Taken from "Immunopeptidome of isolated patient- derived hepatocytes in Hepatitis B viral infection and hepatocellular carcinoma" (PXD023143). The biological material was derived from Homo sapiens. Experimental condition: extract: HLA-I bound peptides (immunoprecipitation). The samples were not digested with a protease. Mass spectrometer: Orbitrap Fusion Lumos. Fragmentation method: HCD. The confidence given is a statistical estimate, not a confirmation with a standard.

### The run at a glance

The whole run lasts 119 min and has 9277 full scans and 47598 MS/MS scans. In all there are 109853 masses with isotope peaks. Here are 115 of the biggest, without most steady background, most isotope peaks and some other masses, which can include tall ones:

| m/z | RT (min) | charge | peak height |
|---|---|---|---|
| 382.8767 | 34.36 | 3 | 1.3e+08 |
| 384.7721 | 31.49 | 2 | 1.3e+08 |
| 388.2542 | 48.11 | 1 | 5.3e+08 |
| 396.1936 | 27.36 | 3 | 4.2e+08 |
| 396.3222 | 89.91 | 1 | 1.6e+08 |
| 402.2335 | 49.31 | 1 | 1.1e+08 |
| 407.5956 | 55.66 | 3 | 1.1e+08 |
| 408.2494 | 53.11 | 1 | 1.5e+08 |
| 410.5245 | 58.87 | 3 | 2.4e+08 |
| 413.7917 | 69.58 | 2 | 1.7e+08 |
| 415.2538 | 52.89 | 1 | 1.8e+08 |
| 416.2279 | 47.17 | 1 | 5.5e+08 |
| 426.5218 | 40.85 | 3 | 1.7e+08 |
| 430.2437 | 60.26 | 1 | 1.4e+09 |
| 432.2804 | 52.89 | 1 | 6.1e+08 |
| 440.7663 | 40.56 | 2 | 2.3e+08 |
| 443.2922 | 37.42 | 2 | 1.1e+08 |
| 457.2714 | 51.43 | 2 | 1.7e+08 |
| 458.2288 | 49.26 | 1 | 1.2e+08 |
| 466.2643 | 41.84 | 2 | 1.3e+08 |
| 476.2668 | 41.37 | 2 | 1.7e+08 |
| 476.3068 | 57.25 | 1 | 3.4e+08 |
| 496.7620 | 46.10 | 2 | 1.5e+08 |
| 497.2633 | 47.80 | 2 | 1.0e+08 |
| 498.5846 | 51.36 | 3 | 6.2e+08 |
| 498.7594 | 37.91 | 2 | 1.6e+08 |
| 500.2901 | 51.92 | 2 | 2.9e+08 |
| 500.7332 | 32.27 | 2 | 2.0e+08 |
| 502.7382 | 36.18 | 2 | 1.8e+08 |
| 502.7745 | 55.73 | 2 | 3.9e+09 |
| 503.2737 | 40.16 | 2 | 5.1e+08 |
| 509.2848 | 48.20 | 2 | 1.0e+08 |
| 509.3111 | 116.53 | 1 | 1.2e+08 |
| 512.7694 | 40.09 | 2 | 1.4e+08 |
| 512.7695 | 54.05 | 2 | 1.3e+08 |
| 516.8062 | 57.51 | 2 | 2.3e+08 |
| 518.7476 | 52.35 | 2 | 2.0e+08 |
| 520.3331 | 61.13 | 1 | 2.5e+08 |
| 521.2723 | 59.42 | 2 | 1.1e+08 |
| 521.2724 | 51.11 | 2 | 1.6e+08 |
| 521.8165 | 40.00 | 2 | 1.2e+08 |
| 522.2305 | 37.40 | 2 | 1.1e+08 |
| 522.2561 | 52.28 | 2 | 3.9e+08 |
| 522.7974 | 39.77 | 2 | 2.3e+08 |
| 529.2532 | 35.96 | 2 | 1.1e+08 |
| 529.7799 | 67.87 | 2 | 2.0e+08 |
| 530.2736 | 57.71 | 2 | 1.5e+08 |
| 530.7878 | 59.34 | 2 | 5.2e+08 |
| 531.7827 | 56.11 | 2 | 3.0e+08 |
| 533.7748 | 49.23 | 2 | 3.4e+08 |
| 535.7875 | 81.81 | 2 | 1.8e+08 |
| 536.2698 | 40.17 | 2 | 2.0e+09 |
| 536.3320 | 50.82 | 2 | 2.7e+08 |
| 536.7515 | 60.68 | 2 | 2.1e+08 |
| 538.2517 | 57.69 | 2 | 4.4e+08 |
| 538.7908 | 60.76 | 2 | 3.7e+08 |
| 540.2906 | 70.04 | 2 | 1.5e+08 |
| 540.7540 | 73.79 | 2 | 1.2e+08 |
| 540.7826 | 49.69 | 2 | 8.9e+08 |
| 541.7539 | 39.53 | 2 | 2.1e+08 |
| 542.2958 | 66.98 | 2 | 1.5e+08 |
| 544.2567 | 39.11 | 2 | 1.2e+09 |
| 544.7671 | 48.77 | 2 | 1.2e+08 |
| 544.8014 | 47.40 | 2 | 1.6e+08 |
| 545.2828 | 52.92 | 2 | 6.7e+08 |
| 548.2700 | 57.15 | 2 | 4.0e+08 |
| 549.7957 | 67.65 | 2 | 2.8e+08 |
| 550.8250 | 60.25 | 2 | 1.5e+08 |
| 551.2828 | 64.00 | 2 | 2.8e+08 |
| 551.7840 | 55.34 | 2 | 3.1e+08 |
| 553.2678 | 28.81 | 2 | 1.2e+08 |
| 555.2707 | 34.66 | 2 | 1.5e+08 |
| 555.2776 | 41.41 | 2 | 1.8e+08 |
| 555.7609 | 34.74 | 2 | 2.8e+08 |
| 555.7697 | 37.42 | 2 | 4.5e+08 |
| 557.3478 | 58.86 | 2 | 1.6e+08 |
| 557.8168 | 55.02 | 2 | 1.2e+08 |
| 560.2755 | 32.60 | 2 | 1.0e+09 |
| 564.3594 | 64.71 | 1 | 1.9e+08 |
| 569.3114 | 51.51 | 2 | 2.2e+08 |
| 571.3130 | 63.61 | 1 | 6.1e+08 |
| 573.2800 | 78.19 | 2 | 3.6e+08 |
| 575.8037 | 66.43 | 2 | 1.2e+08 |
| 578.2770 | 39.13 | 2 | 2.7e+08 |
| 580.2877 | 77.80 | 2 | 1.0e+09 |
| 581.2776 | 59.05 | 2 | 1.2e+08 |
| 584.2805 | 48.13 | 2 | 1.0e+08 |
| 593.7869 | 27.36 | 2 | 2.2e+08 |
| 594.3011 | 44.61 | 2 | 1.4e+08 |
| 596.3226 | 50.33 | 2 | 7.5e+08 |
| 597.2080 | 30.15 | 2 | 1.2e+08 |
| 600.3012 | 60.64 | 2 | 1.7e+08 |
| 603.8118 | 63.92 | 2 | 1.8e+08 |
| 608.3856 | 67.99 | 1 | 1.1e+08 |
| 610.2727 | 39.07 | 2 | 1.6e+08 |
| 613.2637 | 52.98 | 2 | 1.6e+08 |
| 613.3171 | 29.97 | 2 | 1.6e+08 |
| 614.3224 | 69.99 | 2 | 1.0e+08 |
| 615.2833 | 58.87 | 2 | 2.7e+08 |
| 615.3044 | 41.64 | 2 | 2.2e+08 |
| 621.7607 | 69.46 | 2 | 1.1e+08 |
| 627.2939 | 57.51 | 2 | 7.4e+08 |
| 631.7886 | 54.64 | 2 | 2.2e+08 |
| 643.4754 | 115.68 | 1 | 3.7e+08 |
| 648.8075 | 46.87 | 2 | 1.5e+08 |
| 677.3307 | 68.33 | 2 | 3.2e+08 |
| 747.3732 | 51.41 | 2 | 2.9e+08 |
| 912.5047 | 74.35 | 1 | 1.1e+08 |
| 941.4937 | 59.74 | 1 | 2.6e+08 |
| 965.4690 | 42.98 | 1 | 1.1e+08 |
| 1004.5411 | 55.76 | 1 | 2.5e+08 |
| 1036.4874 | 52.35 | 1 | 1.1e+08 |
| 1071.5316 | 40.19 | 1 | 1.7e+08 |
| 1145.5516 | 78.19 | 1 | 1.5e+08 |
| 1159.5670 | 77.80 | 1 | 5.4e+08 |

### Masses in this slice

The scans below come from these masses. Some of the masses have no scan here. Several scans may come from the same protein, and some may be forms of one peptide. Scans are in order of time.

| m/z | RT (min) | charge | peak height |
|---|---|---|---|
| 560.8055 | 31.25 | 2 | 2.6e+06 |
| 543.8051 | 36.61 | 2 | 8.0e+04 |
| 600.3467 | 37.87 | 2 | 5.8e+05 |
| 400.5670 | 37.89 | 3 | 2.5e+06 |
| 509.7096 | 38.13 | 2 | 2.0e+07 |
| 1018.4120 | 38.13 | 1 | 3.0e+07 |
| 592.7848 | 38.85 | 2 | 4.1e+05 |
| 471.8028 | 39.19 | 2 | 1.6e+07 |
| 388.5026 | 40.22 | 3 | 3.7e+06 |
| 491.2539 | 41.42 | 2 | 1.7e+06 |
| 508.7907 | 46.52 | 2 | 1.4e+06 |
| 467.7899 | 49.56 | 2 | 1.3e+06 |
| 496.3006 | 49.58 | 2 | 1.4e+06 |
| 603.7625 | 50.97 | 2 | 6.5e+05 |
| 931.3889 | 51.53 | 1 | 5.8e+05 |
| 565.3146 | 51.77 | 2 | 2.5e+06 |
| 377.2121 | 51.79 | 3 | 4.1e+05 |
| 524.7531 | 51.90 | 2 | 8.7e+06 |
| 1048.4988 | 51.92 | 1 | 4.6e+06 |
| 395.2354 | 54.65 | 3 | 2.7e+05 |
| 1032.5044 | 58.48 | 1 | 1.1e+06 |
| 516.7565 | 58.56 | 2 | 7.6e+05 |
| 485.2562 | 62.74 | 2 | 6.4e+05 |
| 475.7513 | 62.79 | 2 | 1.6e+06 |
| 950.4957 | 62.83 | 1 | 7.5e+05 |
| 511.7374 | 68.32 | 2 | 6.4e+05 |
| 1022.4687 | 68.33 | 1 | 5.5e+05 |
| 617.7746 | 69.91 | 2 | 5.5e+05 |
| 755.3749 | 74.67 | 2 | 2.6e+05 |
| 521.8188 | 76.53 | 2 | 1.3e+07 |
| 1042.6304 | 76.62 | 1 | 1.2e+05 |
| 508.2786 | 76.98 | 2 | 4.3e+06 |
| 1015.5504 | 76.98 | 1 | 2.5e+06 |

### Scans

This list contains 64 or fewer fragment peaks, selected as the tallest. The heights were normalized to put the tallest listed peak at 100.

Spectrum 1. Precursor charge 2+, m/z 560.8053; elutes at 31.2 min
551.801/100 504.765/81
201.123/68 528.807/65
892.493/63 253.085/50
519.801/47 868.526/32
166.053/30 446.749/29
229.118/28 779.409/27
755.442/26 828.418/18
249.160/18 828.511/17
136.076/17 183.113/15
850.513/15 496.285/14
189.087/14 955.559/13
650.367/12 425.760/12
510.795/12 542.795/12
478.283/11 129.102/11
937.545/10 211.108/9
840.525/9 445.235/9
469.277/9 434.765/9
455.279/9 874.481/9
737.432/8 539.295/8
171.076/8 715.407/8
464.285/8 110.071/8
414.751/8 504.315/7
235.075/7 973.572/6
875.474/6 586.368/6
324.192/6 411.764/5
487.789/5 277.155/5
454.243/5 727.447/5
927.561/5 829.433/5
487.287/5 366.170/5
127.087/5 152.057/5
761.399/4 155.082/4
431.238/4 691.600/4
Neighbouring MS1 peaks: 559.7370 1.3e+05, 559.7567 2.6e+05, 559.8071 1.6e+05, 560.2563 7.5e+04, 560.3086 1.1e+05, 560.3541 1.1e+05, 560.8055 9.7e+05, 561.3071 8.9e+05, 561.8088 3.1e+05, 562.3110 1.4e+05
Interpretation: EVLERKISM(ox), probability 0.99
Source protein: Phosphatase and actin regulator 4 (PHACTR4, Q8IZ21)
Annotated peaks: 166.05 [y1]; 189.09 [y2-CH4SO]; 201.12 [a2]; 211.11 [b2-H2O]; 229.12 [b2]; 235.08 [y2-H2O]; 253.09 [y2]; 324.19 [b3-H2O]; 366.17 [y3]; 414.75 [y7-CH4SO^2+]; 425.76 [b7-H2O^2+]; 434.77 [b7^2+]; 446.75 [y7^2+]; 464.29 [y8-CH4SO^2+]; 469.28 [b8-H2O^2+]; 478.28 [b8^2+]; 496.29 [y8^2+]; 528.81 [precursor-CH4SO^2+]; 551.80 [precursor-H2O^2+]; 586.37 [y5-CH4SO]; 650.37 [y5]; 715.41 [y6-CH4SO]; 727.45 [a6]; 737.43 [b6-H2O]; 755.44 [b6]; 761.40 [y6-H2O]; 779.41 [y6]; 840.53 [a7]; 850.51 [b7-H2O]; 868.53 [b7]; 874.48 [y7-H2O]; 875.47 [y7-NH3]; 892.49 [y7]; 927.56 [a8]; 937.55 [b8-H2O]; 955.56 [b8]

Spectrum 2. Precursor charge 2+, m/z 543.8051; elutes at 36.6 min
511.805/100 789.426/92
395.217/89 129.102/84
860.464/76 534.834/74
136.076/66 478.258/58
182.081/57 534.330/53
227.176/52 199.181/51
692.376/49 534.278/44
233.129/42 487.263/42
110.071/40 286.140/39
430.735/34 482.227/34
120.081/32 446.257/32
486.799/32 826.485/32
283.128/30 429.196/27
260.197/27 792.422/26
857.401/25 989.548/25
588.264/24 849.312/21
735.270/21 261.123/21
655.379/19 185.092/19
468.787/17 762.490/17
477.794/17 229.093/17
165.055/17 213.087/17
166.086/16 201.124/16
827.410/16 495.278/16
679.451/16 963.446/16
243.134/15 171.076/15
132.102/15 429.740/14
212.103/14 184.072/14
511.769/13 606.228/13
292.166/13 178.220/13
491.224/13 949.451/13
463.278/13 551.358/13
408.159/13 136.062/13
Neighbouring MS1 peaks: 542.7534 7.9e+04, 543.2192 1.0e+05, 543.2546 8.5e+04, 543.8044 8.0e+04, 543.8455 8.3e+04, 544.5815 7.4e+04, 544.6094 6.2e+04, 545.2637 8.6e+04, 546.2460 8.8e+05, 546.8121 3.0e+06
Interpretation: PYM(ox)KKYKI, probability 0.99
Source protein: Methylsterol monooxygenase 1 (MSMO1, Q15800)
Annotated peaks: 132.10 [y1]; 136.08 [imm Y]; 233.13 [a2]; 260.20 [y2]; 261.12 [b2]; 408.16 [b3]; 463.28 [y7-CH4SO^2+]; 478.26 [b7^2+]; 495.28 [y7^2+]; 511.81 [precursor-CH4SO^2+]; 534.33 [y4-NH3]; 551.36 [y4]; 679.45 [y5]; 762.49 [y6-CH4SO]; 826.49 [y6]; 827.41 [b6]; 989.55 [y7]

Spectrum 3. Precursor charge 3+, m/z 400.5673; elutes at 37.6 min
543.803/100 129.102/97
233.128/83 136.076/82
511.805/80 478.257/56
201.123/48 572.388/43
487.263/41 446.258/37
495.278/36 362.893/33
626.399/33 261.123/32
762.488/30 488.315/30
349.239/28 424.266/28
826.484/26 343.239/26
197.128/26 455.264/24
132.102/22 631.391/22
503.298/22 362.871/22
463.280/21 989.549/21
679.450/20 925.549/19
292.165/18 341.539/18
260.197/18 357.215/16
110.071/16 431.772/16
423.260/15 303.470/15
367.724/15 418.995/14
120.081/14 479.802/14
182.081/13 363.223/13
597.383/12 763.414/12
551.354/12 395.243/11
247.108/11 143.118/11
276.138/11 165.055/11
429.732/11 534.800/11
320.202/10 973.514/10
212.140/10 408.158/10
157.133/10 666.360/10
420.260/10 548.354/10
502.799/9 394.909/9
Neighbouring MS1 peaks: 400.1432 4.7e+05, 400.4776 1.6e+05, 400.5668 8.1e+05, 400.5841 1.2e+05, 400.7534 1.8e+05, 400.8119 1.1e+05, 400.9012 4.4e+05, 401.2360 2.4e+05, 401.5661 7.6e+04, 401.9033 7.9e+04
Against scan 2, the neutral mass is about 113.08 Da heavier. Recurring here: scan 2's y1, y2, y4, y5, y6, y7 and y7^2+. Shifted by that mass, divided by the ion's charge: that scan's b7^2+ to 534.80 (b8^2+ here).
Interpretation: IPYM(ox)KKYKI, probability 0.99
Source protein: Methylsterol monooxygenase 1 (MSMO1, Q15800)
Annotated peaks: 132.10 [y1]; 136.08 [imm Y]; 260.20 [y2]; 362.87 [y8^3+]; 408.16 [int. PYM(ox)]; 420.26 [int. KKY]; 423.26 [y3]; 463.28 [y7-CH4SO^2+]; 495.28 [y7^2+]; 511.81 [y8-CH4SO^2+]; 534.80 [b8^2+]; 543.80 [y8^2+]; 548.35 [int. KKYK]; 551.35 [y4]; 679.45 [y5]; 762.49 [y6-CH4SO]; 826.48 [y6]; 925.55 [y7-CH4SO]; 989.55 [y7]

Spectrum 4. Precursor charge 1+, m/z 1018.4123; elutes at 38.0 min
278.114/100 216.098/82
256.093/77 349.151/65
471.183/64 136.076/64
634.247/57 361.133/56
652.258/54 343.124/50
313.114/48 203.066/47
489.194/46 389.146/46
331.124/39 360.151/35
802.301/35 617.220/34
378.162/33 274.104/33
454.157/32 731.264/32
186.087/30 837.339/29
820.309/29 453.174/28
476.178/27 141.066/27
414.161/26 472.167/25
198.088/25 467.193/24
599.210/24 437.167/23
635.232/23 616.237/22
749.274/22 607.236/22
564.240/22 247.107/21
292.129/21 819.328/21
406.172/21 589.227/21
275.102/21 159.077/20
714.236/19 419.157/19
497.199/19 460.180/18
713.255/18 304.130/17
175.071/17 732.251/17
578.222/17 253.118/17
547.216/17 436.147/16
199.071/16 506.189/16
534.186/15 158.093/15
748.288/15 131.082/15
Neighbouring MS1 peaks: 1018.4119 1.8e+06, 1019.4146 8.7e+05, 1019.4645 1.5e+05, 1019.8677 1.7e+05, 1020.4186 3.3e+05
Interpretation: GTDSQYNAY, probability 0.99
Source protein: Methylsterol monooxygenase 1 (MSMO1, Q15800)
Annotated peaks: 131.08 [a2]; 136.08 [imm Y]; 159.08 [b2]; 253.12 [y2]; 274.10 [b3]; 313.11 [int. DSQ-H2O]; 331.12 [int. DSQ]; 343.12 [b4-H2O]; 349.15 [y3-H2O]; 361.13 [b4]; 406.17 [int. QYN]; 471.18 [b5-H2O]; 472.17 [b5-NH3]; 489.19 [b5]; 634.25 [b6-H2O]; 635.23 [b6-NH3]; 652.26 [b6]; 748.29 [b7-H2O]; 749.27 [b7-NH3]; 819.33 [b8-H2O]; 820.31 [b8-NH3]; 837.34 [b8]

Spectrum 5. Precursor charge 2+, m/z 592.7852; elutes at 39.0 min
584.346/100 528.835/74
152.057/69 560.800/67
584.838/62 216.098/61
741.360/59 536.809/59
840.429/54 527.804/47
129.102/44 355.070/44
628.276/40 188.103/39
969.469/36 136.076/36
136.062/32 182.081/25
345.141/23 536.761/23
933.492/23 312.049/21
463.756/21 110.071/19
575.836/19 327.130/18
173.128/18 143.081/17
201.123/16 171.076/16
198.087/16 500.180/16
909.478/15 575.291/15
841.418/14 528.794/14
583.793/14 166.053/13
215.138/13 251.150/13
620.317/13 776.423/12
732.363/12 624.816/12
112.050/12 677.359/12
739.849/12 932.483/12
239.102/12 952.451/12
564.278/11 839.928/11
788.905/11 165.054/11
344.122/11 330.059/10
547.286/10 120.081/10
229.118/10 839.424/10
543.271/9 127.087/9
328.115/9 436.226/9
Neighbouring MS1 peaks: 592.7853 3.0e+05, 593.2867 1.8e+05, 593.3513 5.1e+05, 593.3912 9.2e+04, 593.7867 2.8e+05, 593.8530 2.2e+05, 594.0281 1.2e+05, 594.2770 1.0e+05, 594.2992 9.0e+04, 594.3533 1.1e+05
Interpretation: NTEVLKNM(ox)GY, probability 0.99
Source protein: Charged multivesicular body protein 4b (CHMP4B, Q9H444)
Annotated peaks: 136.08 [imm Y]; 182.08 [y1]; 188.10 [a2]; 198.09 [b2-H2O]; 216.10 [b2]; 239.10 [y2]; 327.13 [b3-H2O]; 328.12 [b3-NH3]; 345.14 [b3]; 500.18 [y4]; 564.28 [y5-CH4SO]; 628.28 [y5]; 677.36 [y6-CH4SO]; 741.36 [y6]; 840.43 [y7]; 952.45 [y8-NH3]; 969.47 [y8]

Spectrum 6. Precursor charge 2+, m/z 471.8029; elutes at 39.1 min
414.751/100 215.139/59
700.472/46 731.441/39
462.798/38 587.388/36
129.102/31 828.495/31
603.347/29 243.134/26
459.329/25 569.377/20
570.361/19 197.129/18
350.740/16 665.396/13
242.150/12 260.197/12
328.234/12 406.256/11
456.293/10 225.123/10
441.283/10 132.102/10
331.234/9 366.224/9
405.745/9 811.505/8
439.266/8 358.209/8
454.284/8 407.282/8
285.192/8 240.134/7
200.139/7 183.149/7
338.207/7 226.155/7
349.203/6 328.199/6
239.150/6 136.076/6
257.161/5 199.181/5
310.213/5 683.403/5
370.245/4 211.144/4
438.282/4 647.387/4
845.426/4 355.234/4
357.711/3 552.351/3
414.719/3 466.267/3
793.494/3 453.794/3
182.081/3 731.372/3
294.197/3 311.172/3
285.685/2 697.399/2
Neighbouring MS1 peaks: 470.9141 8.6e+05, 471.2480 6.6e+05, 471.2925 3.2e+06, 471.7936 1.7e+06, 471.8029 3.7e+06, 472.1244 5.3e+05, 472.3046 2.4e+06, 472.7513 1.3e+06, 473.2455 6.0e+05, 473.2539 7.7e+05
Interpretation: ELIQKAKL, probability 0.95
Source protein: 14-3-3 protein theta (YWHAQ, P27348)
Annotated peaks: 132.10 [y1]; 200.14 [int. KA]; 215.14 [a2]; 225.12 [b2-H2O]; 242.15 [int. IQ]; 243.13 [b2]; 257.16 [int. QK]; 260.20 [y2]; 285.69 [y5-NH3^2+]; 294.20 [y5^2+]; 328.20 [int. QKA]; 328.23 [int. KAK]; 331.23 [y3]; 338.21 [b3-H2O]; 350.74 [y6^2+]; 355.23 [int. LIQ]; 370.25 [int. IQK]; 406.26 [b7^2+]; 407.28 [y7^2+]; 441.28 [int. IQKA]; 456.29 [int. QKAK]; 459.33 [y4]; 462.80 [precursor-H2O^2+]; 466.27 [b4-H2O]; 570.36 [y5-NH3]; 587.39 [y5]; 665.40 [b6-H2O]; 683.40 [b6]; 700.47 [y6]; 793.49 [b7-H2O]; 811.51 [b7]

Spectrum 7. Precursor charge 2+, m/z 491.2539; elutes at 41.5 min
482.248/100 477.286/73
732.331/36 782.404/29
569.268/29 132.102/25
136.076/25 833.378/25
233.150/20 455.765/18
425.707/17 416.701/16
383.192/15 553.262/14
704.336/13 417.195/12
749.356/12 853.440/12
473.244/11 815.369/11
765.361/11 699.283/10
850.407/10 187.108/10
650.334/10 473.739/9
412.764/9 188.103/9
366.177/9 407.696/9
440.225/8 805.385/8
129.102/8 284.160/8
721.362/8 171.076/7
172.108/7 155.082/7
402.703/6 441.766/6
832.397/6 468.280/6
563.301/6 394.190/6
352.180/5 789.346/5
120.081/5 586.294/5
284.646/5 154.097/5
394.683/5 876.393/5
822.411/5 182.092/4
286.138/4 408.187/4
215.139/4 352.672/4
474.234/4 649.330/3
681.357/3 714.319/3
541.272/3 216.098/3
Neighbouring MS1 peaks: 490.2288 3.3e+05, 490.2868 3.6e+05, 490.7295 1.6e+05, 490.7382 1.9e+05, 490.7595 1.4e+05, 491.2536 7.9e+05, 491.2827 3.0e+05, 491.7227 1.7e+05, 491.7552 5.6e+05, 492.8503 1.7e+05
Interpretation: QATREYTL, probability 0.99
Source protein: Lysine-specific demethylase 5C (KDM5C, P41229)
Annotated peaks: 132.10 [y1]; 136.08 [imm Y]; 172.11 [a2]; 182.09 [b2-H2O]; 215.14 [y2-H2O]; 233.15 [y2]; 284.65 [b5-H2O^2+]; 366.18 [b6-H2O^2+]; 383.19 [y6-NH3^2+]; 416.70 [b7-H2O^2+]; 417.20 [b7-NH3^2+]; 425.71 [b7^2+]; 440.23 [b4-NH3]; 482.25 [precursor-H2O^2+]; 569.27 [b5-NH3]; 586.29 [b5]; 681.36 [y5]; 721.36 [a6]; 732.33 [b6-NH3]; 749.36 [b6]; 782.40 [y6]; 822.41 [a7]; 832.40 [b7-H2O]; 833.38 [b7-NH3]; 850.41 [b7]; 853.44 [y7]

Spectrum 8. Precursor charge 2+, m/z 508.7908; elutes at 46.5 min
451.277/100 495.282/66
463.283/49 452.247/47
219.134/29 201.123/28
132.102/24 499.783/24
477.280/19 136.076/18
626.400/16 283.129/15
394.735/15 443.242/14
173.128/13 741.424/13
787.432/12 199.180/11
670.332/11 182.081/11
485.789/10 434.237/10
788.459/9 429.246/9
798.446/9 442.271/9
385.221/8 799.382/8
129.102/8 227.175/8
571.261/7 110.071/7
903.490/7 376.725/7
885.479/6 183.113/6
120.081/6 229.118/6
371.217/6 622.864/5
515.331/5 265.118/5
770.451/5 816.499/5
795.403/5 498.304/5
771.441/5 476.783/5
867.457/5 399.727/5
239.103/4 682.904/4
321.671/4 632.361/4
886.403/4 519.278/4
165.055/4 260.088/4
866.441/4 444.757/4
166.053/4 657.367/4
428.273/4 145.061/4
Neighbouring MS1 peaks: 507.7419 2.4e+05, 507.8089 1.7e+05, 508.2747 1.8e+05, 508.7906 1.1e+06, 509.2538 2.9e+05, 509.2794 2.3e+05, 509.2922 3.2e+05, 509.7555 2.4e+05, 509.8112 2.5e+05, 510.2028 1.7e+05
Interpretation: DIRLKDGSL, probability 0.99
Source protein: Ubiquitin-like modifier-activating enzyme 6 (UBA6, A0AVT1)
Annotated peaks: 132.10 [y1]; 145.06 [int. GS]; 201.12 [a2]; 219.13 [y2]; 229.12 [b2]; 260.09 [int. DGS]; 371.22 [b6^2+]; 385.22 [b3]; 394.74 [y7^2+]; 399.73 [b7^2+]; 434.24 [b8-H2O^2+]; 442.27 [y8-H2O^2+]; 443.24 [b8^2+]; 451.28 [y8^2+]; 498.30 [b4]; 499.78 [precursor-H2O^2+]; 519.28 [y5]; 626.40 [b5]; 632.36 [y6]; 741.42 [b6]; 770.45 [y7-H2O]; 771.44 [y7-NH3]; 788.46 [y7]; 798.45 [b7]; 885.48 [b8]

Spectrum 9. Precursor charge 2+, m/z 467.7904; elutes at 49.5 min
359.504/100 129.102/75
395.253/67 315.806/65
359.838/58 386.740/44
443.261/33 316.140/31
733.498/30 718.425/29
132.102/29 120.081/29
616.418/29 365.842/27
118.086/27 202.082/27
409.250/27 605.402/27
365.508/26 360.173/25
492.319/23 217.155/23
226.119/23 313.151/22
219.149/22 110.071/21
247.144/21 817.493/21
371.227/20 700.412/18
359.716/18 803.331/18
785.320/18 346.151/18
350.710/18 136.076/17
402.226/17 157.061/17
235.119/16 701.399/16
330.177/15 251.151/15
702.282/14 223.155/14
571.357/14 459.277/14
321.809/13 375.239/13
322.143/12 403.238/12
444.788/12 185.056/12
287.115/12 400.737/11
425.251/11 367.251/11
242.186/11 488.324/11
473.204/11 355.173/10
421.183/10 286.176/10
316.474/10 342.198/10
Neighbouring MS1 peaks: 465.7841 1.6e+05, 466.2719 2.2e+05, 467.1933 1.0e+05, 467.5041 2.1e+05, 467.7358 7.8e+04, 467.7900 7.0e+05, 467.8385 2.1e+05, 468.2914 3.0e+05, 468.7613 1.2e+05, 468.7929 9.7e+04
Interpretation: SNKIKFVV, probability 0.99
Source protein: General transcription factor II-I (GTF2I, P78347)
Annotated peaks: 118.09 [y1]; 120.08 [imm F]; 185.06 [b2-NH3]; 202.08 [b2]; 217.16 [y2]; 313.15 [b3-NH3]; 330.18 [b3]; 350.71 [b6-H2O^2+]; 359.72 [b6^2+]; 367.25 [y6^2+]; 375.24 [int. KFV]; 400.74 [b7-NH3^2+]; 409.25 [b7^2+]; 425.25 [b4-H2O]; 443.26 [b4]; 459.28 [precursor-NH3^2+]; 488.32 [int. IKFV]; 492.32 [y4]; 571.36 [b5]; 605.40 [y5]; 700.41 [b6-H2O]; 701.40 [b6-NH3]; 718.43 [b6]; 733.50 [y6]; 817.49 [b7]

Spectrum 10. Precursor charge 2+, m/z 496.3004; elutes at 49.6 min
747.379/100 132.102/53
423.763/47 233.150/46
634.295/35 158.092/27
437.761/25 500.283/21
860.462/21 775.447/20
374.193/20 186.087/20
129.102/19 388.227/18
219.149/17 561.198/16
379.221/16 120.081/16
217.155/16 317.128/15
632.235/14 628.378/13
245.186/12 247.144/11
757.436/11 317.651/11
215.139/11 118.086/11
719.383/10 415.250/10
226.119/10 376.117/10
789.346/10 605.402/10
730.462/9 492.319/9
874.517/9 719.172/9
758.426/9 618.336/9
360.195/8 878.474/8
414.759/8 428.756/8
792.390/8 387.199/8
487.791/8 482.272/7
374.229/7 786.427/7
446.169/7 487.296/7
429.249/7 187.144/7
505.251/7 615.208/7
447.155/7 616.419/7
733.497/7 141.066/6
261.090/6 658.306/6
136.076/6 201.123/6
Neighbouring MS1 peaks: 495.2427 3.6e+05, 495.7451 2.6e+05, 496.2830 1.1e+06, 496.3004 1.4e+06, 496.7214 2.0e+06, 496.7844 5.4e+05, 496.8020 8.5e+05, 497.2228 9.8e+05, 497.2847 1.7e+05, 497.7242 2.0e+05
Relative to scan 9, the neutral mass is about 57.02 Da heavier. Recurring here: that scan's y1, y2, y4, y5 and y6. Moved by the same mass, divided by the ion's charge: that scan's b3 to 387.20 (b4 here), b4 to 500.28 (b5 here), b5 to 628.38 (b6 here), b6 to 775.45 (b7 here), b6^2+ to 388.23 (b7^2+ here).
Interpretation: GSNKIKFVV, probability 0.99
Source protein: General transcription factor II-I (GTF2I, P78347)
Annotated peaks: 118.09 [y1]; 120.08 [imm F]; 217.16 [y2]; 379.22 [b7-H2O^2+]; 387.20 [b4]; 388.23 [b7^2+]; 428.76 [b8-H2O^2+]; 429.25 [b8-NH3^2+]; 437.76 [b8^2+]; 482.27 [b5-H2O]; 487.30 [precursor-H2O^2+]; 487.79 [precursor-NH3^2+]; 492.32 [y4]; 500.28 [b5]; 605.40 [y5]; 628.38 [b6]; 733.50 [y6]; 757.44 [b7-H2O]; 758.43 [b7-NH3]; 775.45 [b7]; 874.52 [b8]

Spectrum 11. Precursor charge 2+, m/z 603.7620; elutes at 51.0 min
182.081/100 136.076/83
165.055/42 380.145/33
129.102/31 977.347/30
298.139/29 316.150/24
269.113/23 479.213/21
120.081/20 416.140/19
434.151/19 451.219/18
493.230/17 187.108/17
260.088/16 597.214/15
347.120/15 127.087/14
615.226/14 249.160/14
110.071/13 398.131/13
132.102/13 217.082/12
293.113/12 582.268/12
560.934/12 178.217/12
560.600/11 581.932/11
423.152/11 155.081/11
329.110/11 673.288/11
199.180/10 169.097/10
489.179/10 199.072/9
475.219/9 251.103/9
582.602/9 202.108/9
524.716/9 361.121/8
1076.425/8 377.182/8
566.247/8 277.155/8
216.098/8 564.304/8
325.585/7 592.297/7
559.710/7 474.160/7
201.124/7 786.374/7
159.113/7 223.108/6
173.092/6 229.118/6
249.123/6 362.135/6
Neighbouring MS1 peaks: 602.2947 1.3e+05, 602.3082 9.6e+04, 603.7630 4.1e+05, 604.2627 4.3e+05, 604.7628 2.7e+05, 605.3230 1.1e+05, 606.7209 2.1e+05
Interpretation: VSEYISSDGSY, probability 0.98
Source protein: Zinc finger protein 12 (ZNF12, P17014)
Annotated peaks: 136.08 [imm Y]; 159.11 [a2]; 169.10 [b2-H2O]; 182.08 [y1]; 187.11 [b2]; 251.10 [y2-H2O]; 260.09 [int. SDG]; 269.11 [y2]; 298.14 [b3-H2O]; 316.15 [b3]; 347.12 [int. SSDG]; 362.14 [int. SEY-H2O]; 380.15 [int. SEY]; 423.15 [y4-H2O]; 451.22 [a4]; 479.21 [b4]; 493.23 [int. SEYI]; 564.30 [a5]; 592.30 [b5]; 597.21 [y6-H2O]; 615.23 [y6]

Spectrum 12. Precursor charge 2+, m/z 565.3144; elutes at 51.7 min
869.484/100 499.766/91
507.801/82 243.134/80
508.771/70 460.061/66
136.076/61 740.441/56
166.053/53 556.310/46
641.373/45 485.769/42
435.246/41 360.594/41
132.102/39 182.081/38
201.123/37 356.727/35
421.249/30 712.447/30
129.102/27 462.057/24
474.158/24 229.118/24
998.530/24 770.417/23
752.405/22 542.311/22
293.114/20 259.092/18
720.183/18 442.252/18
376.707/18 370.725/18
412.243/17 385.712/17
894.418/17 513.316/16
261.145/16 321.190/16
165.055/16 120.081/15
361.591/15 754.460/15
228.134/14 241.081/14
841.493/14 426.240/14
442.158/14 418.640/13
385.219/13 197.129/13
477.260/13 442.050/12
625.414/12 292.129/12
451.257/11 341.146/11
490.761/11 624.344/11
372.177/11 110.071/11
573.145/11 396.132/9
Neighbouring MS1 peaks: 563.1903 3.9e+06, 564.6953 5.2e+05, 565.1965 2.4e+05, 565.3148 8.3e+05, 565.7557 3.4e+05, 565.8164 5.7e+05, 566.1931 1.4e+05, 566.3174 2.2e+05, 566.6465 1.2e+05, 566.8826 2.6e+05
Interpretation: DLRKQVEEL, probability 0.99
Source protein: General transcription factor II-I (GTF2I, P78347)
Annotated peaks: 132.10 [y1]; 201.12 [a2]; 228.13 [int. QV]; 229.12 [b2]; 241.08 [int. EE-H2O]; 243.13 [y2-H2O]; 259.09 [int. EE]; 261.15 [y2]; 321.19 [b5^2+]; 370.73 [b6^2+]; 372.18 [y3-H2O]; 385.22 [b3]; 426.24 [b7-H2O^2+]; 435.25 [b7^2+]; 442.25 [y7-H2O^2+]; 451.26 [y7^2+]; 490.76 [b8-H2O^2+]; 499.77 [b8^2+]; 507.80 [y8^2+]; 513.32 [b4]; 556.31 [precursor-H2O^2+]; 624.34 [b5-NH3]; 641.37 [b5]; 712.45 [a6]; 740.44 [b6]; 841.49 [a7]; 869.48 [b7]; 998.53 [b8]

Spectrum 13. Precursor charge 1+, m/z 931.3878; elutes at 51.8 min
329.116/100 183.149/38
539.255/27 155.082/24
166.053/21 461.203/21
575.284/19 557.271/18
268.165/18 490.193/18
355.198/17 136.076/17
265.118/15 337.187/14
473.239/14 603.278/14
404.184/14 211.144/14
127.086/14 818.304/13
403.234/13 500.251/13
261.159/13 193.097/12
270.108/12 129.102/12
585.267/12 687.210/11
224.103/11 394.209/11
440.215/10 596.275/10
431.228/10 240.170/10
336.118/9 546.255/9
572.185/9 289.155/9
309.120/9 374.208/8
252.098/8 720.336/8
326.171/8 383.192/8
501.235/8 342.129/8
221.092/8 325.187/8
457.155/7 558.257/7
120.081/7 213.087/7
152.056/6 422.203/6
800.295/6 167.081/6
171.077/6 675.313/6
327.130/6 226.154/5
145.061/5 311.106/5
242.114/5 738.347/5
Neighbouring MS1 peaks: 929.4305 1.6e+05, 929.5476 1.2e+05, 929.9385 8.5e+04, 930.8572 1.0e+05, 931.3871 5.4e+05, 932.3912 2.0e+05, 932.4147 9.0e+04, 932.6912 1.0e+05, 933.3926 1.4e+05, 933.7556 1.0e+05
Interpretation: GYDGPIYM(ox), probability 0.99
Source protein: Integrator complex subunit 11 (INTS11, Q5TA45)
Annotated peaks: 136.08 [imm Y]; 166.05 [y1]; 193.10 [a2]; 221.09 [b2]; 265.12 [y2-CH4SO]; 268.17 [int. GPI]; 270.11 [int. DGP]; 311.11 [y2-H2O]; 329.12 [y2]; 336.12 [b3]; 374.21 [int. PIY]; 383.19 [int. DGPI]; 431.23 [int. GPIY]; 490.19 [b5]; 539.26 [y4]; 575.28 [a6]; 585.27 [b6-H2O]; 596.28 [y5]; 603.28 [b6]

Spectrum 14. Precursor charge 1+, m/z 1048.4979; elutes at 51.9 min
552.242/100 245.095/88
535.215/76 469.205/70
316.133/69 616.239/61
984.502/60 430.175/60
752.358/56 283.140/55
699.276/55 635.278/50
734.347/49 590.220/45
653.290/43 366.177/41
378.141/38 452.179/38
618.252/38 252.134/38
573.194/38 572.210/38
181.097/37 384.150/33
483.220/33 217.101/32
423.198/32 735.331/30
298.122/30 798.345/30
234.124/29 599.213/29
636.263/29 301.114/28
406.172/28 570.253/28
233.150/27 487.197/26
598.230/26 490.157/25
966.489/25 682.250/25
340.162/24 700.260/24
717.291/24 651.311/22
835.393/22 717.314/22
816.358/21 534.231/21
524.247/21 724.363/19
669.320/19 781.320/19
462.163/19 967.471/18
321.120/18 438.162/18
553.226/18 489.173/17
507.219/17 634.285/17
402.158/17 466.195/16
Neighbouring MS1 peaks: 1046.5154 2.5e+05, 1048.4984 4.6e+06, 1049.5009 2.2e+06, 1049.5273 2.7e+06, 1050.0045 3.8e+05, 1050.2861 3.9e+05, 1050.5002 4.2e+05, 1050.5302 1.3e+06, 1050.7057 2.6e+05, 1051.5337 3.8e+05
Interpretation: M(ox)PANGETVTL, probability 0.99
Source protein: Integrator complex subunit 11 (INTS11, Q5TA45)
Annotated peaks: 181.10 [b2-CH4SO]; 217.10 [a2]; 233.15 [y2]; 245.10 [b2]; 252.13 [b3-CH4SO]; 283.14 [int. PAN]; 301.11 [int. NGE]; 316.13 [b3]; 340.16 [int. PANG]; 366.18 [b4-CH4SO]; 423.20 [b5-CH4SO]; 430.18 [b4]; 469.21 [int. PANGE]; 487.20 [b5]; 552.24 [b6-CH4SO]; 570.25 [int. PANGET]; 598.23 [b6-H2O]; 599.21 [b6-NH3]; 616.24 [b6]; 653.29 [b7-CH4SO]; 699.28 [b7-H2O]; 700.26 [b7-NH3]; 717.29 [b7]; 752.36 [b8-CH4SO]; 798.35 [b8-H2O]; 816.36 [b8]; 984.50 [precursor-CH4SO]

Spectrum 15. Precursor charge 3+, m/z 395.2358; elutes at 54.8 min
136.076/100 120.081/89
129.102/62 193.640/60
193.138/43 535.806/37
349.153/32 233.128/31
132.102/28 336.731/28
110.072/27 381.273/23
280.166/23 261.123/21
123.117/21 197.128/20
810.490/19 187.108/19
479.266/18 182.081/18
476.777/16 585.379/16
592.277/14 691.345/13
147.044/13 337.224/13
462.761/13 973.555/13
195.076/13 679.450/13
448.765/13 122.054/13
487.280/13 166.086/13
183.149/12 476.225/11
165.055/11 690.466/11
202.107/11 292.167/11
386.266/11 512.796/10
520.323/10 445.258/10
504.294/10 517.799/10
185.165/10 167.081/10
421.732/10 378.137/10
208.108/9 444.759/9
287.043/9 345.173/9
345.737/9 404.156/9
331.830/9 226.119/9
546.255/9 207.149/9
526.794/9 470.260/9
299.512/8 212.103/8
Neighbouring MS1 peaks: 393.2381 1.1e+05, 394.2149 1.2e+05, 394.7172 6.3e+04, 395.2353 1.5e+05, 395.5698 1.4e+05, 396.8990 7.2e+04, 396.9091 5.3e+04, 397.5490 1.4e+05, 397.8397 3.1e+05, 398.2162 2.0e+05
Against scan 3, the neutral mass is about 15.99 Da lighter. Recurring here: scan 3's y1 and y5. Moved by the same mass, divided by the ion's charge: scan 3's y6 to 810.49, y7 to 973.56, y7^2+ to 487.28, y8^2+ to 535.81.
Interpretation: IPYMKKYKI, probability 0.99
Source protein: Methylsterol monooxygenase 1 (MSMO1, Q15800)
Annotated peaks: 132.10 [y1]; 136.08 [imm Y]; 183.15 [a2]; 487.28 [y7^2+]; 517.80 [b8-H2O^2+]; 535.81 [y8^2+]; 679.45 [y5]; 810.49 [y6]; 973.56 [y7]

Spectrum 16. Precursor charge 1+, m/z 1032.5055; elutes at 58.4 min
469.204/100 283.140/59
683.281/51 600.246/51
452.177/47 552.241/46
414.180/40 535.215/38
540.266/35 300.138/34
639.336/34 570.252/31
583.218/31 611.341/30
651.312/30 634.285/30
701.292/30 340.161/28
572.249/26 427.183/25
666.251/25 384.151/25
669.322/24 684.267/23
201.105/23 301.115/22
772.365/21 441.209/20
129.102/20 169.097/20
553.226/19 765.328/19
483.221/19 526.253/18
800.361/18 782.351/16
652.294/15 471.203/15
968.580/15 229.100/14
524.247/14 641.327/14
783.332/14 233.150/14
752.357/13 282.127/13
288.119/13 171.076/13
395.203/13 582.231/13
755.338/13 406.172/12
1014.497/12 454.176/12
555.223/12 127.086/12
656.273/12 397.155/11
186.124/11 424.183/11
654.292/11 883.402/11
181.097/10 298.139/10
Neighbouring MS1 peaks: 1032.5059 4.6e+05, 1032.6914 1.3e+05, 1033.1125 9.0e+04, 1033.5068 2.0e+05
Against scan 14, the neutral mass is about 15.99 Da lighter. The peaks in common include scan 14's y2. Moved by the same mass: that scan's b2 to 229.10, b3 to 300.14, b4 to 414.18, b5 to 471.20, b6 to 600.25.
Interpretation: MPANGETVTL, probability 0.99
Source protein: Integrator complex subunit 11 (INTS11, Q5TA45)
Annotated peaks: 201.11 [a2]; 229.10 [b2]; 233.15 [y2]; 283.14 [int. PAN]; 288.12 [int. GET]; 300.14 [b3]; 301.12 [int. NGE]; 340.16 [int. PANG]; 414.18 [b4]; 454.18 [b5-NH3]; 469.20 [int. PANGE]; 471.20 [b5]; 570.25 [int. PANGET]; 572.25 [a6]; 582.23 [b6-H2O]; 583.22 [b6-NH3]; 600.25 [b6]; 683.28 [b7-H2O]; 684.27 [b7-NH3]; 701.29 [b7]; 772.37 [a8]; 782.35 [b8-H2O]; 783.33 [b8-NH3]; 800.36 [b8]; 883.40 [b9-H2O]; 1014.50 [precursor-H2O]

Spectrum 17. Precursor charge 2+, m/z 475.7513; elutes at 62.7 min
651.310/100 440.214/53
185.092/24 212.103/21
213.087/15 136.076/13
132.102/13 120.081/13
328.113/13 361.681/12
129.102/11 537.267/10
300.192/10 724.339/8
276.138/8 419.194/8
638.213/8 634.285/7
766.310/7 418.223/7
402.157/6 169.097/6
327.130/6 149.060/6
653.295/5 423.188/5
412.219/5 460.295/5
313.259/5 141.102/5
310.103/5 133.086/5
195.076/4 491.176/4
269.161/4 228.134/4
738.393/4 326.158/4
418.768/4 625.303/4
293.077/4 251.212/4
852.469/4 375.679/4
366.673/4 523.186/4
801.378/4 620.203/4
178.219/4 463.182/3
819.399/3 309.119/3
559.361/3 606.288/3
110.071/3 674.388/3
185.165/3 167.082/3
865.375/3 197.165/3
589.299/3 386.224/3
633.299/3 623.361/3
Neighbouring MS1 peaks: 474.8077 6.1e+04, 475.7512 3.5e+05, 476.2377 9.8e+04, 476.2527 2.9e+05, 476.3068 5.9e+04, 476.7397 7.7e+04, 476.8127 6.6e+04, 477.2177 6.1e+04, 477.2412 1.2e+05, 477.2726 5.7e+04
Interpretation: NPDIPNPAL, probability 0.99
Source protein: SWI/SNF-related matrix-associated actin-dependent regulator of chromatin subfamily A member 1 (SMARCA1, P28370)
Annotated peaks: 132.10 [y1]; 141.10 [int. PA-CO]; 169.10 [int. PA]; 185.09 [int. PD-CO]; 195.08 [b2-NH3]; 212.10 [b2]; 213.09 [int. PD]; 300.19 [y3]; 309.12 [b3-H2O]; 310.10 [b3-NH3]; 327.13 [b3]; 412.22 [a4]; 423.19 [b4-NH3]; 440.21 [b4]; 537.27 [b5]; 633.30 [b6-H2O]; 634.29 [b6-NH3]; 651.31 [b6]; 819.40 [b8]

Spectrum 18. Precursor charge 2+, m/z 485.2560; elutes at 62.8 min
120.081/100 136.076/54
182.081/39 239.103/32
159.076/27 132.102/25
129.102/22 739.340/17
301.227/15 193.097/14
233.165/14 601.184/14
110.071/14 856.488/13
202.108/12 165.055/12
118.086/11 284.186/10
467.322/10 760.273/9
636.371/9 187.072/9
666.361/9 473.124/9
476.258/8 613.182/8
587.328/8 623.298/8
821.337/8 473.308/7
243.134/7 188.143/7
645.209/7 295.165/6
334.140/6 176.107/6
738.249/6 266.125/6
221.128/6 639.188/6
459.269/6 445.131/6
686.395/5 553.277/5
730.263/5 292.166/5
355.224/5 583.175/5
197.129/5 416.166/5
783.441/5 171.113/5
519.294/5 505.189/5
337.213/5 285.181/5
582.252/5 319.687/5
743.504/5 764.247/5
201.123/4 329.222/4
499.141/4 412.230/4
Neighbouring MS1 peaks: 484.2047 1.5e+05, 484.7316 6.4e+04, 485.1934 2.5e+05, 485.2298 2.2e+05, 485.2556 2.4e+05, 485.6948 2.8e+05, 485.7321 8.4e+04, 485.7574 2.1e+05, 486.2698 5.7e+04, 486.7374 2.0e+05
Interpretation: DAFYKNIV, probability 0.98
Source protein: Ras GTPase-activating protein 1 (RASA1, P20936)
Annotated peaks: 118.09 [y1]; 120.08 [imm F]; 136.08 [imm Y]; 159.08 [a2]; 187.07 [b2]; 334.14 [b3]; 473.31 [y4]; 519.29 [int. YKNI]; 553.28 [int. FYKN]; 636.37 [y5]; 739.34 [b6]; 783.44 [y6]

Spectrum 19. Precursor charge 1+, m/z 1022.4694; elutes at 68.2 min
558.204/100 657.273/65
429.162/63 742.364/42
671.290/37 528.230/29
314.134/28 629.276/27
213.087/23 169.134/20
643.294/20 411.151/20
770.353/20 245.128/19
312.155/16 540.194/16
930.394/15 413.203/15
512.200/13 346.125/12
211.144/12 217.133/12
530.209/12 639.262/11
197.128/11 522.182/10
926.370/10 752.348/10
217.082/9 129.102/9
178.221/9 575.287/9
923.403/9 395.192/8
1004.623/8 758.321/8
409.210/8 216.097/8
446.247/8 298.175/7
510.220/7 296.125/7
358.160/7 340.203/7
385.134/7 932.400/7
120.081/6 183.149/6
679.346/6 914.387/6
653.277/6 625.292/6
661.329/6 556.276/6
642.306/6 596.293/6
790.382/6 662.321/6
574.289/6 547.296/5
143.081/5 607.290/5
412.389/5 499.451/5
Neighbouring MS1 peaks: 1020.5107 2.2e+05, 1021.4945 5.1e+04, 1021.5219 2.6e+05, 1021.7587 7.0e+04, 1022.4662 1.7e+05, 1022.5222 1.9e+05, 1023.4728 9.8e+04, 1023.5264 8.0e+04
Interpretation: VPDTDEISF, probability 0.99
Source protein: Ras GTPase-activating protein 1 (RASA1, P20936)
Annotated peaks: 120.08 [imm F]; 169.13 [a2]; 197.13 [b2]; 296.13 [int. PDT-H2O]; 312.16 [b3]; 314.13 [int. PDT]; 346.13 [int. TDE]; 358.16 [int. DEI]; 395.19 [b4-H2O]; 413.20 [b4]; 429.16 [int. PDTD]; 510.22 [b5-H2O]; 528.23 [b5]; 558.20 [int. PDTDE]; 629.28 [a6]; 639.26 [b6-H2O]; 657.27 [b6]; 671.29 [int. PDTDEI]; 742.36 [a7]; 752.35 [b7-H2O]; 770.35 [b7]; 923.40 [y8]

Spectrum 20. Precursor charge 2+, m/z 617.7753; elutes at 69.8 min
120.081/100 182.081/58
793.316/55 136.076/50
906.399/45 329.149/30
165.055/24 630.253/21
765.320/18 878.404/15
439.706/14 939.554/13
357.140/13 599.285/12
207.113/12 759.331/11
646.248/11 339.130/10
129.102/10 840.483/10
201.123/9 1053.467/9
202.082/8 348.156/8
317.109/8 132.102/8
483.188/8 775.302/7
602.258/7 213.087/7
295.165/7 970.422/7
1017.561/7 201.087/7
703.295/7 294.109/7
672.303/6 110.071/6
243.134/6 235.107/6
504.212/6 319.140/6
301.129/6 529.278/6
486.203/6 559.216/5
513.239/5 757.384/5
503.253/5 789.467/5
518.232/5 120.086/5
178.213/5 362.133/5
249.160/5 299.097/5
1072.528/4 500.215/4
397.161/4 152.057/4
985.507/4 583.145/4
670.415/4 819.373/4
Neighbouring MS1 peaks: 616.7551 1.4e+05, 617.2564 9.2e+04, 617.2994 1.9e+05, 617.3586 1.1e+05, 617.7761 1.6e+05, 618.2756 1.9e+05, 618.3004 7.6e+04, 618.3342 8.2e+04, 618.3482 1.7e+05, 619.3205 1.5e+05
Interpretation: FSEEHYIFY, probability 0.85
Source protein: Ras GTPase-activating protein 1 (RASA1, P20936)
Annotated peaks: 110.07 [imm H]; 120.08 [imm F]; 136.08 [imm Y]; 182.08 [y1]; 207.11 [a2]; 235.11 [b2]; 301.13 [int. HY]; 329.15 [y2]; 397.16 [b6^2+]; 518.23 [b8-H2O^2+]; 559.22 [int. EEHY]; 602.26 [a5]; 630.25 [b5]; 765.32 [a6]; 775.30 [b6-H2O]; 793.32 [b6]; 878.40 [a7]; 906.40 [b7]; 1053.47 [b8]

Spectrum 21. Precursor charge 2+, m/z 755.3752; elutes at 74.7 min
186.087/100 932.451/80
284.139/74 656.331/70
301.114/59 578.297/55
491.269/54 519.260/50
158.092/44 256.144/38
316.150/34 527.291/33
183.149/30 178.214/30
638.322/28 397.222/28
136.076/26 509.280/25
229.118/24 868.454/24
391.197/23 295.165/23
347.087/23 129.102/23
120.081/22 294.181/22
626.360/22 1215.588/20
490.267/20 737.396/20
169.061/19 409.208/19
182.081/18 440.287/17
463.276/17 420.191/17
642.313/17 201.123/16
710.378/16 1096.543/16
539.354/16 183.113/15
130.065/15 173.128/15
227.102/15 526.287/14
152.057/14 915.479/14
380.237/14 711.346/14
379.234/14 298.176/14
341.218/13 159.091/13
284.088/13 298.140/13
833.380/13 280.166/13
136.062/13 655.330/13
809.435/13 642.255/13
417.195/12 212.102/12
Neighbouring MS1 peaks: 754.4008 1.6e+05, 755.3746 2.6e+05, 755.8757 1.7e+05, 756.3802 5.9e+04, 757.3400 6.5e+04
Interpretation: NADISGM(ox)KVPWLY, probability 0.98
Source protein: Lysine-specific demethylase 5C (KDM5C, P41229) (or a close relative)
Annotated peaks: 136.08 [imm Y]; 158.09 [a2]; 159.09 [imm W]; 169.06 [b2-NH3]; 182.08 [y1]; 186.09 [b2]; 284.09 [b3-NH3]; 295.17 [y2]; 298.14 [int. DIS-H2O]; 301.11 [b3]; 316.15 [int. DIS]; 397.22 [int. PWL]; 417.20 [b8^2+]; 420.19 [int. SGM(ox)K]; 578.30 [y4]; 833.38 [b8]; 868.45 [b9-CH4SO]; 932.45 [b9]; 1096.54 [y9]; 1215.59 [b11]

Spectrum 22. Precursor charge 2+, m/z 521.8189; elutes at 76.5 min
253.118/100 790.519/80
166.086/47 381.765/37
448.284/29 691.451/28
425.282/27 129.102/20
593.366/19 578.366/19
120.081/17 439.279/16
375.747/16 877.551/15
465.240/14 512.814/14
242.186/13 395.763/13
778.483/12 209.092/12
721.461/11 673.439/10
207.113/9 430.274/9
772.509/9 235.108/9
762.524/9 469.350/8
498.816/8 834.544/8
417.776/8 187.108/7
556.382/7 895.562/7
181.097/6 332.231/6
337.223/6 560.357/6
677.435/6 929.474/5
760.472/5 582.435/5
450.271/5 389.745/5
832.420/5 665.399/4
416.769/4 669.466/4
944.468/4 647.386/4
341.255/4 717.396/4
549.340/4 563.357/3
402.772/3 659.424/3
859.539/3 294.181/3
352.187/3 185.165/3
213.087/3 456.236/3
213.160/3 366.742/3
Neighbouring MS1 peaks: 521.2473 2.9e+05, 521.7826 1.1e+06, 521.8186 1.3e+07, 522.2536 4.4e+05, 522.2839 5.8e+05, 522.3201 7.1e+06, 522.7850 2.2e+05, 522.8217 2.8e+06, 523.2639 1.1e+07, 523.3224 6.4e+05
Interpretation: (pyro)-QPLKKLVSF, probability 0.99
Source protein: Schlafen family member 5 (SLFN5, Q08AF3)
Annotated peaks: 120.08 [imm F]; 166.09 [y1]; 181.10 [a2]; 185.17 [int. LV-CO]; 187.11 [int. VS]; 209.09 [b2]; 213.16 [int. LV]; 235.11 [y2-H2O]; 242.19 [int. LK]; 253.12 [y2]; 294.18 [a3]; 337.22 [b6-H2O^2+]; 341.26 [int. KLV]; 352.19 [y3]; 395.76 [b7^2+]; 417.78 [y7^2+]; 430.27 [b8-H2O^2+]; 439.28 [b8^2+]; 450.27 [b4]; 469.35 [int. KKLV]; 512.81 [precursor-H2O^2+]; 560.36 [b5-H2O]; 578.37 [b5]; 593.37 [y5]; 673.44 [b6-H2O]; 691.45 [b6]; 721.46 [y6]; 762.52 [a7]; 772.51 [b7-H2O]; 790.52 [b7]; 834.54 [y7]; 859.54 [b8-H2O]; 877.55 [b8]

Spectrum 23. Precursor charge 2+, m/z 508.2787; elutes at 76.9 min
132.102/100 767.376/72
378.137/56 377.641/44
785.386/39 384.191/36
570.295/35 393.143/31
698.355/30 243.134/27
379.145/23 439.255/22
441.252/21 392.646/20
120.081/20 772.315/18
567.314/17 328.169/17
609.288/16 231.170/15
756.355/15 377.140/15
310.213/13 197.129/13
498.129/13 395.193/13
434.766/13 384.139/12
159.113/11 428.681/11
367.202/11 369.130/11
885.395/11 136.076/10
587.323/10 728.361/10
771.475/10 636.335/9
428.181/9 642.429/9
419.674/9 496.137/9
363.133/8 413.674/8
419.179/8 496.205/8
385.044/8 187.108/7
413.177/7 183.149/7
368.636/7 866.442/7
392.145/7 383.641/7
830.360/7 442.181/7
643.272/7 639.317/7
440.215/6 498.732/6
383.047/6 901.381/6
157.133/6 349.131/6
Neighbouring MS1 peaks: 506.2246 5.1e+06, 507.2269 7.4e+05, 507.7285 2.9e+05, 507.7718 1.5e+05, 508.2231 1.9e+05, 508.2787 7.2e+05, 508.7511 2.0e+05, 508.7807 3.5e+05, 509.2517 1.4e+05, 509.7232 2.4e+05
Interpretation: MPVLEQSVL, probability 0.99
Source protein: Lysine-specific demethylase 5C (KDM5C, P41229) (or a close relative)
Annotated peaks: 132.10 [y1]; 231.17 [y2]; 310.21 [int. PVL]; 328.17 [b3]; 439.26 [int. PVLE]; 441.25 [b4]; 567.31 [int. PVLEQ]; 570.30 [b5]; 698.36 [b6]; 767.38 [b7-H2O]; 785.39 [b7]; 866.44 [b8-H2O]

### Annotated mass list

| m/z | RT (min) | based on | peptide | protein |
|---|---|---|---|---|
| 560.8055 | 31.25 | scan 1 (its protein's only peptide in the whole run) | EVLERKISM(ox) | PHACTR4 (rests on one peptide) |
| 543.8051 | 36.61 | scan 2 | PYM(ox)KKYKI | MSMO1 |
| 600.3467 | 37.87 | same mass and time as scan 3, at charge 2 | IPYM(ox)KKYKI | MSMO1 |
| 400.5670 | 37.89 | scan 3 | IPYM(ox)KKYKI | MSMO1 |
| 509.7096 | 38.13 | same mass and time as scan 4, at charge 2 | GTDSQYNAY | MSMO1 |
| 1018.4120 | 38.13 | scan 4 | GTDSQYNAY | MSMO1 |
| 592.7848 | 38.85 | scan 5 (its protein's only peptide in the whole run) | NTEVLKNM(ox)GY | CHMP4B (rests on one peptide) |
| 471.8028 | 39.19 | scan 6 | ELIQKAKL | YWHAQ |
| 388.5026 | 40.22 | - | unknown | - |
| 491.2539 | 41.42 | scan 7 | QATREYTL | KDM5C |
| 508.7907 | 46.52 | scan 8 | DIRLKDGSL | UBA6 |
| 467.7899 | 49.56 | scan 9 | SNKIKFVV | GTF2I |
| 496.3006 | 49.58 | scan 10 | GSNKIKFVV | GTF2I |
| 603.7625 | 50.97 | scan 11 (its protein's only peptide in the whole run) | VSEYISSDGSY | ZNF12 (rests on one peptide) |
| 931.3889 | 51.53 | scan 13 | GYDGPIYM(ox) | INTS11 |
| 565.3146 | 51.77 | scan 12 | DLRKQVEEL | GTF2I |
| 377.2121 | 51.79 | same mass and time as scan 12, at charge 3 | DLRKQVEEL | GTF2I |
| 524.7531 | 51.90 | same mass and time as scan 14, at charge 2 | M(ox)PANGETVTL | INTS11 |
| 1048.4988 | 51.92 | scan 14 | M(ox)PANGETVTL | INTS11 |
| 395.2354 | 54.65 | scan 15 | IPYMKKYKI | MSMO1 |
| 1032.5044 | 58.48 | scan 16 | MPANGETVTL | INTS11 |
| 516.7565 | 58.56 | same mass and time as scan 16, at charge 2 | MPANGETVTL | INTS11 |
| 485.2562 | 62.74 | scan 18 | DAFYKNIV | RASA1 |
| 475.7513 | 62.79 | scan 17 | NPDIPNPAL | SMARCA1 |
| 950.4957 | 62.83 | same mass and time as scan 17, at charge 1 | NPDIPNPAL | SMARCA1 |
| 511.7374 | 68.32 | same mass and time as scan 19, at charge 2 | VPDTDEISF | RASA1 |
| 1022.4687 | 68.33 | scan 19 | VPDTDEISF | RASA1 |
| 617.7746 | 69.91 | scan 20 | FSEEHYIFY | RASA1 |
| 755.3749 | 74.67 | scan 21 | NADISGM(ox)KVPWLY | KDM5C (or a close relative) |
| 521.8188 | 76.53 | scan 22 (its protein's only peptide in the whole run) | (pyro)-QPLKKLVSF | SLFN5 (rests on one peptide) |
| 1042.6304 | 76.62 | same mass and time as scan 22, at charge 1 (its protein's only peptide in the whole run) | (pyro)-QPLKKLVSF | SLFN5 (rests on one peptide) |
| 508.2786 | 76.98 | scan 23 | MPVLEQSVL | KDM5C (or a close relative) |
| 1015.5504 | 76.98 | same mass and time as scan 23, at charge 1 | MPVLEQSVL | KDM5C (or a close relative) |

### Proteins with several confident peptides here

- Scans 2, 3, 4 and 15: 3 peptides of Methylsterol monooxygenase 1 (MSMO1, Q15800). These scans cover residues 75-83 and 273-281 of its 293 residues.
- Scans 7, 21 and 23: 3 peptides of Lysine-specific demethylase 5C (KDM5C, P41229). These scans cover residues 387-394, 479-487 and 491-503 of its 1560 residues. 2 of the peptides could also come from a close relative.
- Scans 9, 10 and 12: 3 peptides of General transcription factor II-I (GTF2I, P78347). These scans cover residues 360-368 and 635-643 of its 998 residues.
- Scans 13, 14 and 16: 2 peptides of Integrator complex subunit 11 (INTS11, Q5TA45). These scans cover residues 85-92 and 437-446 of its 600 residues.
- Scans 18, 19 and 20: 3 peptides of Ras GTPase-activating protein 1 (RASA1, P20936). These scans cover residues 293-301, 469-476 and 548-556 of its 1047 residues.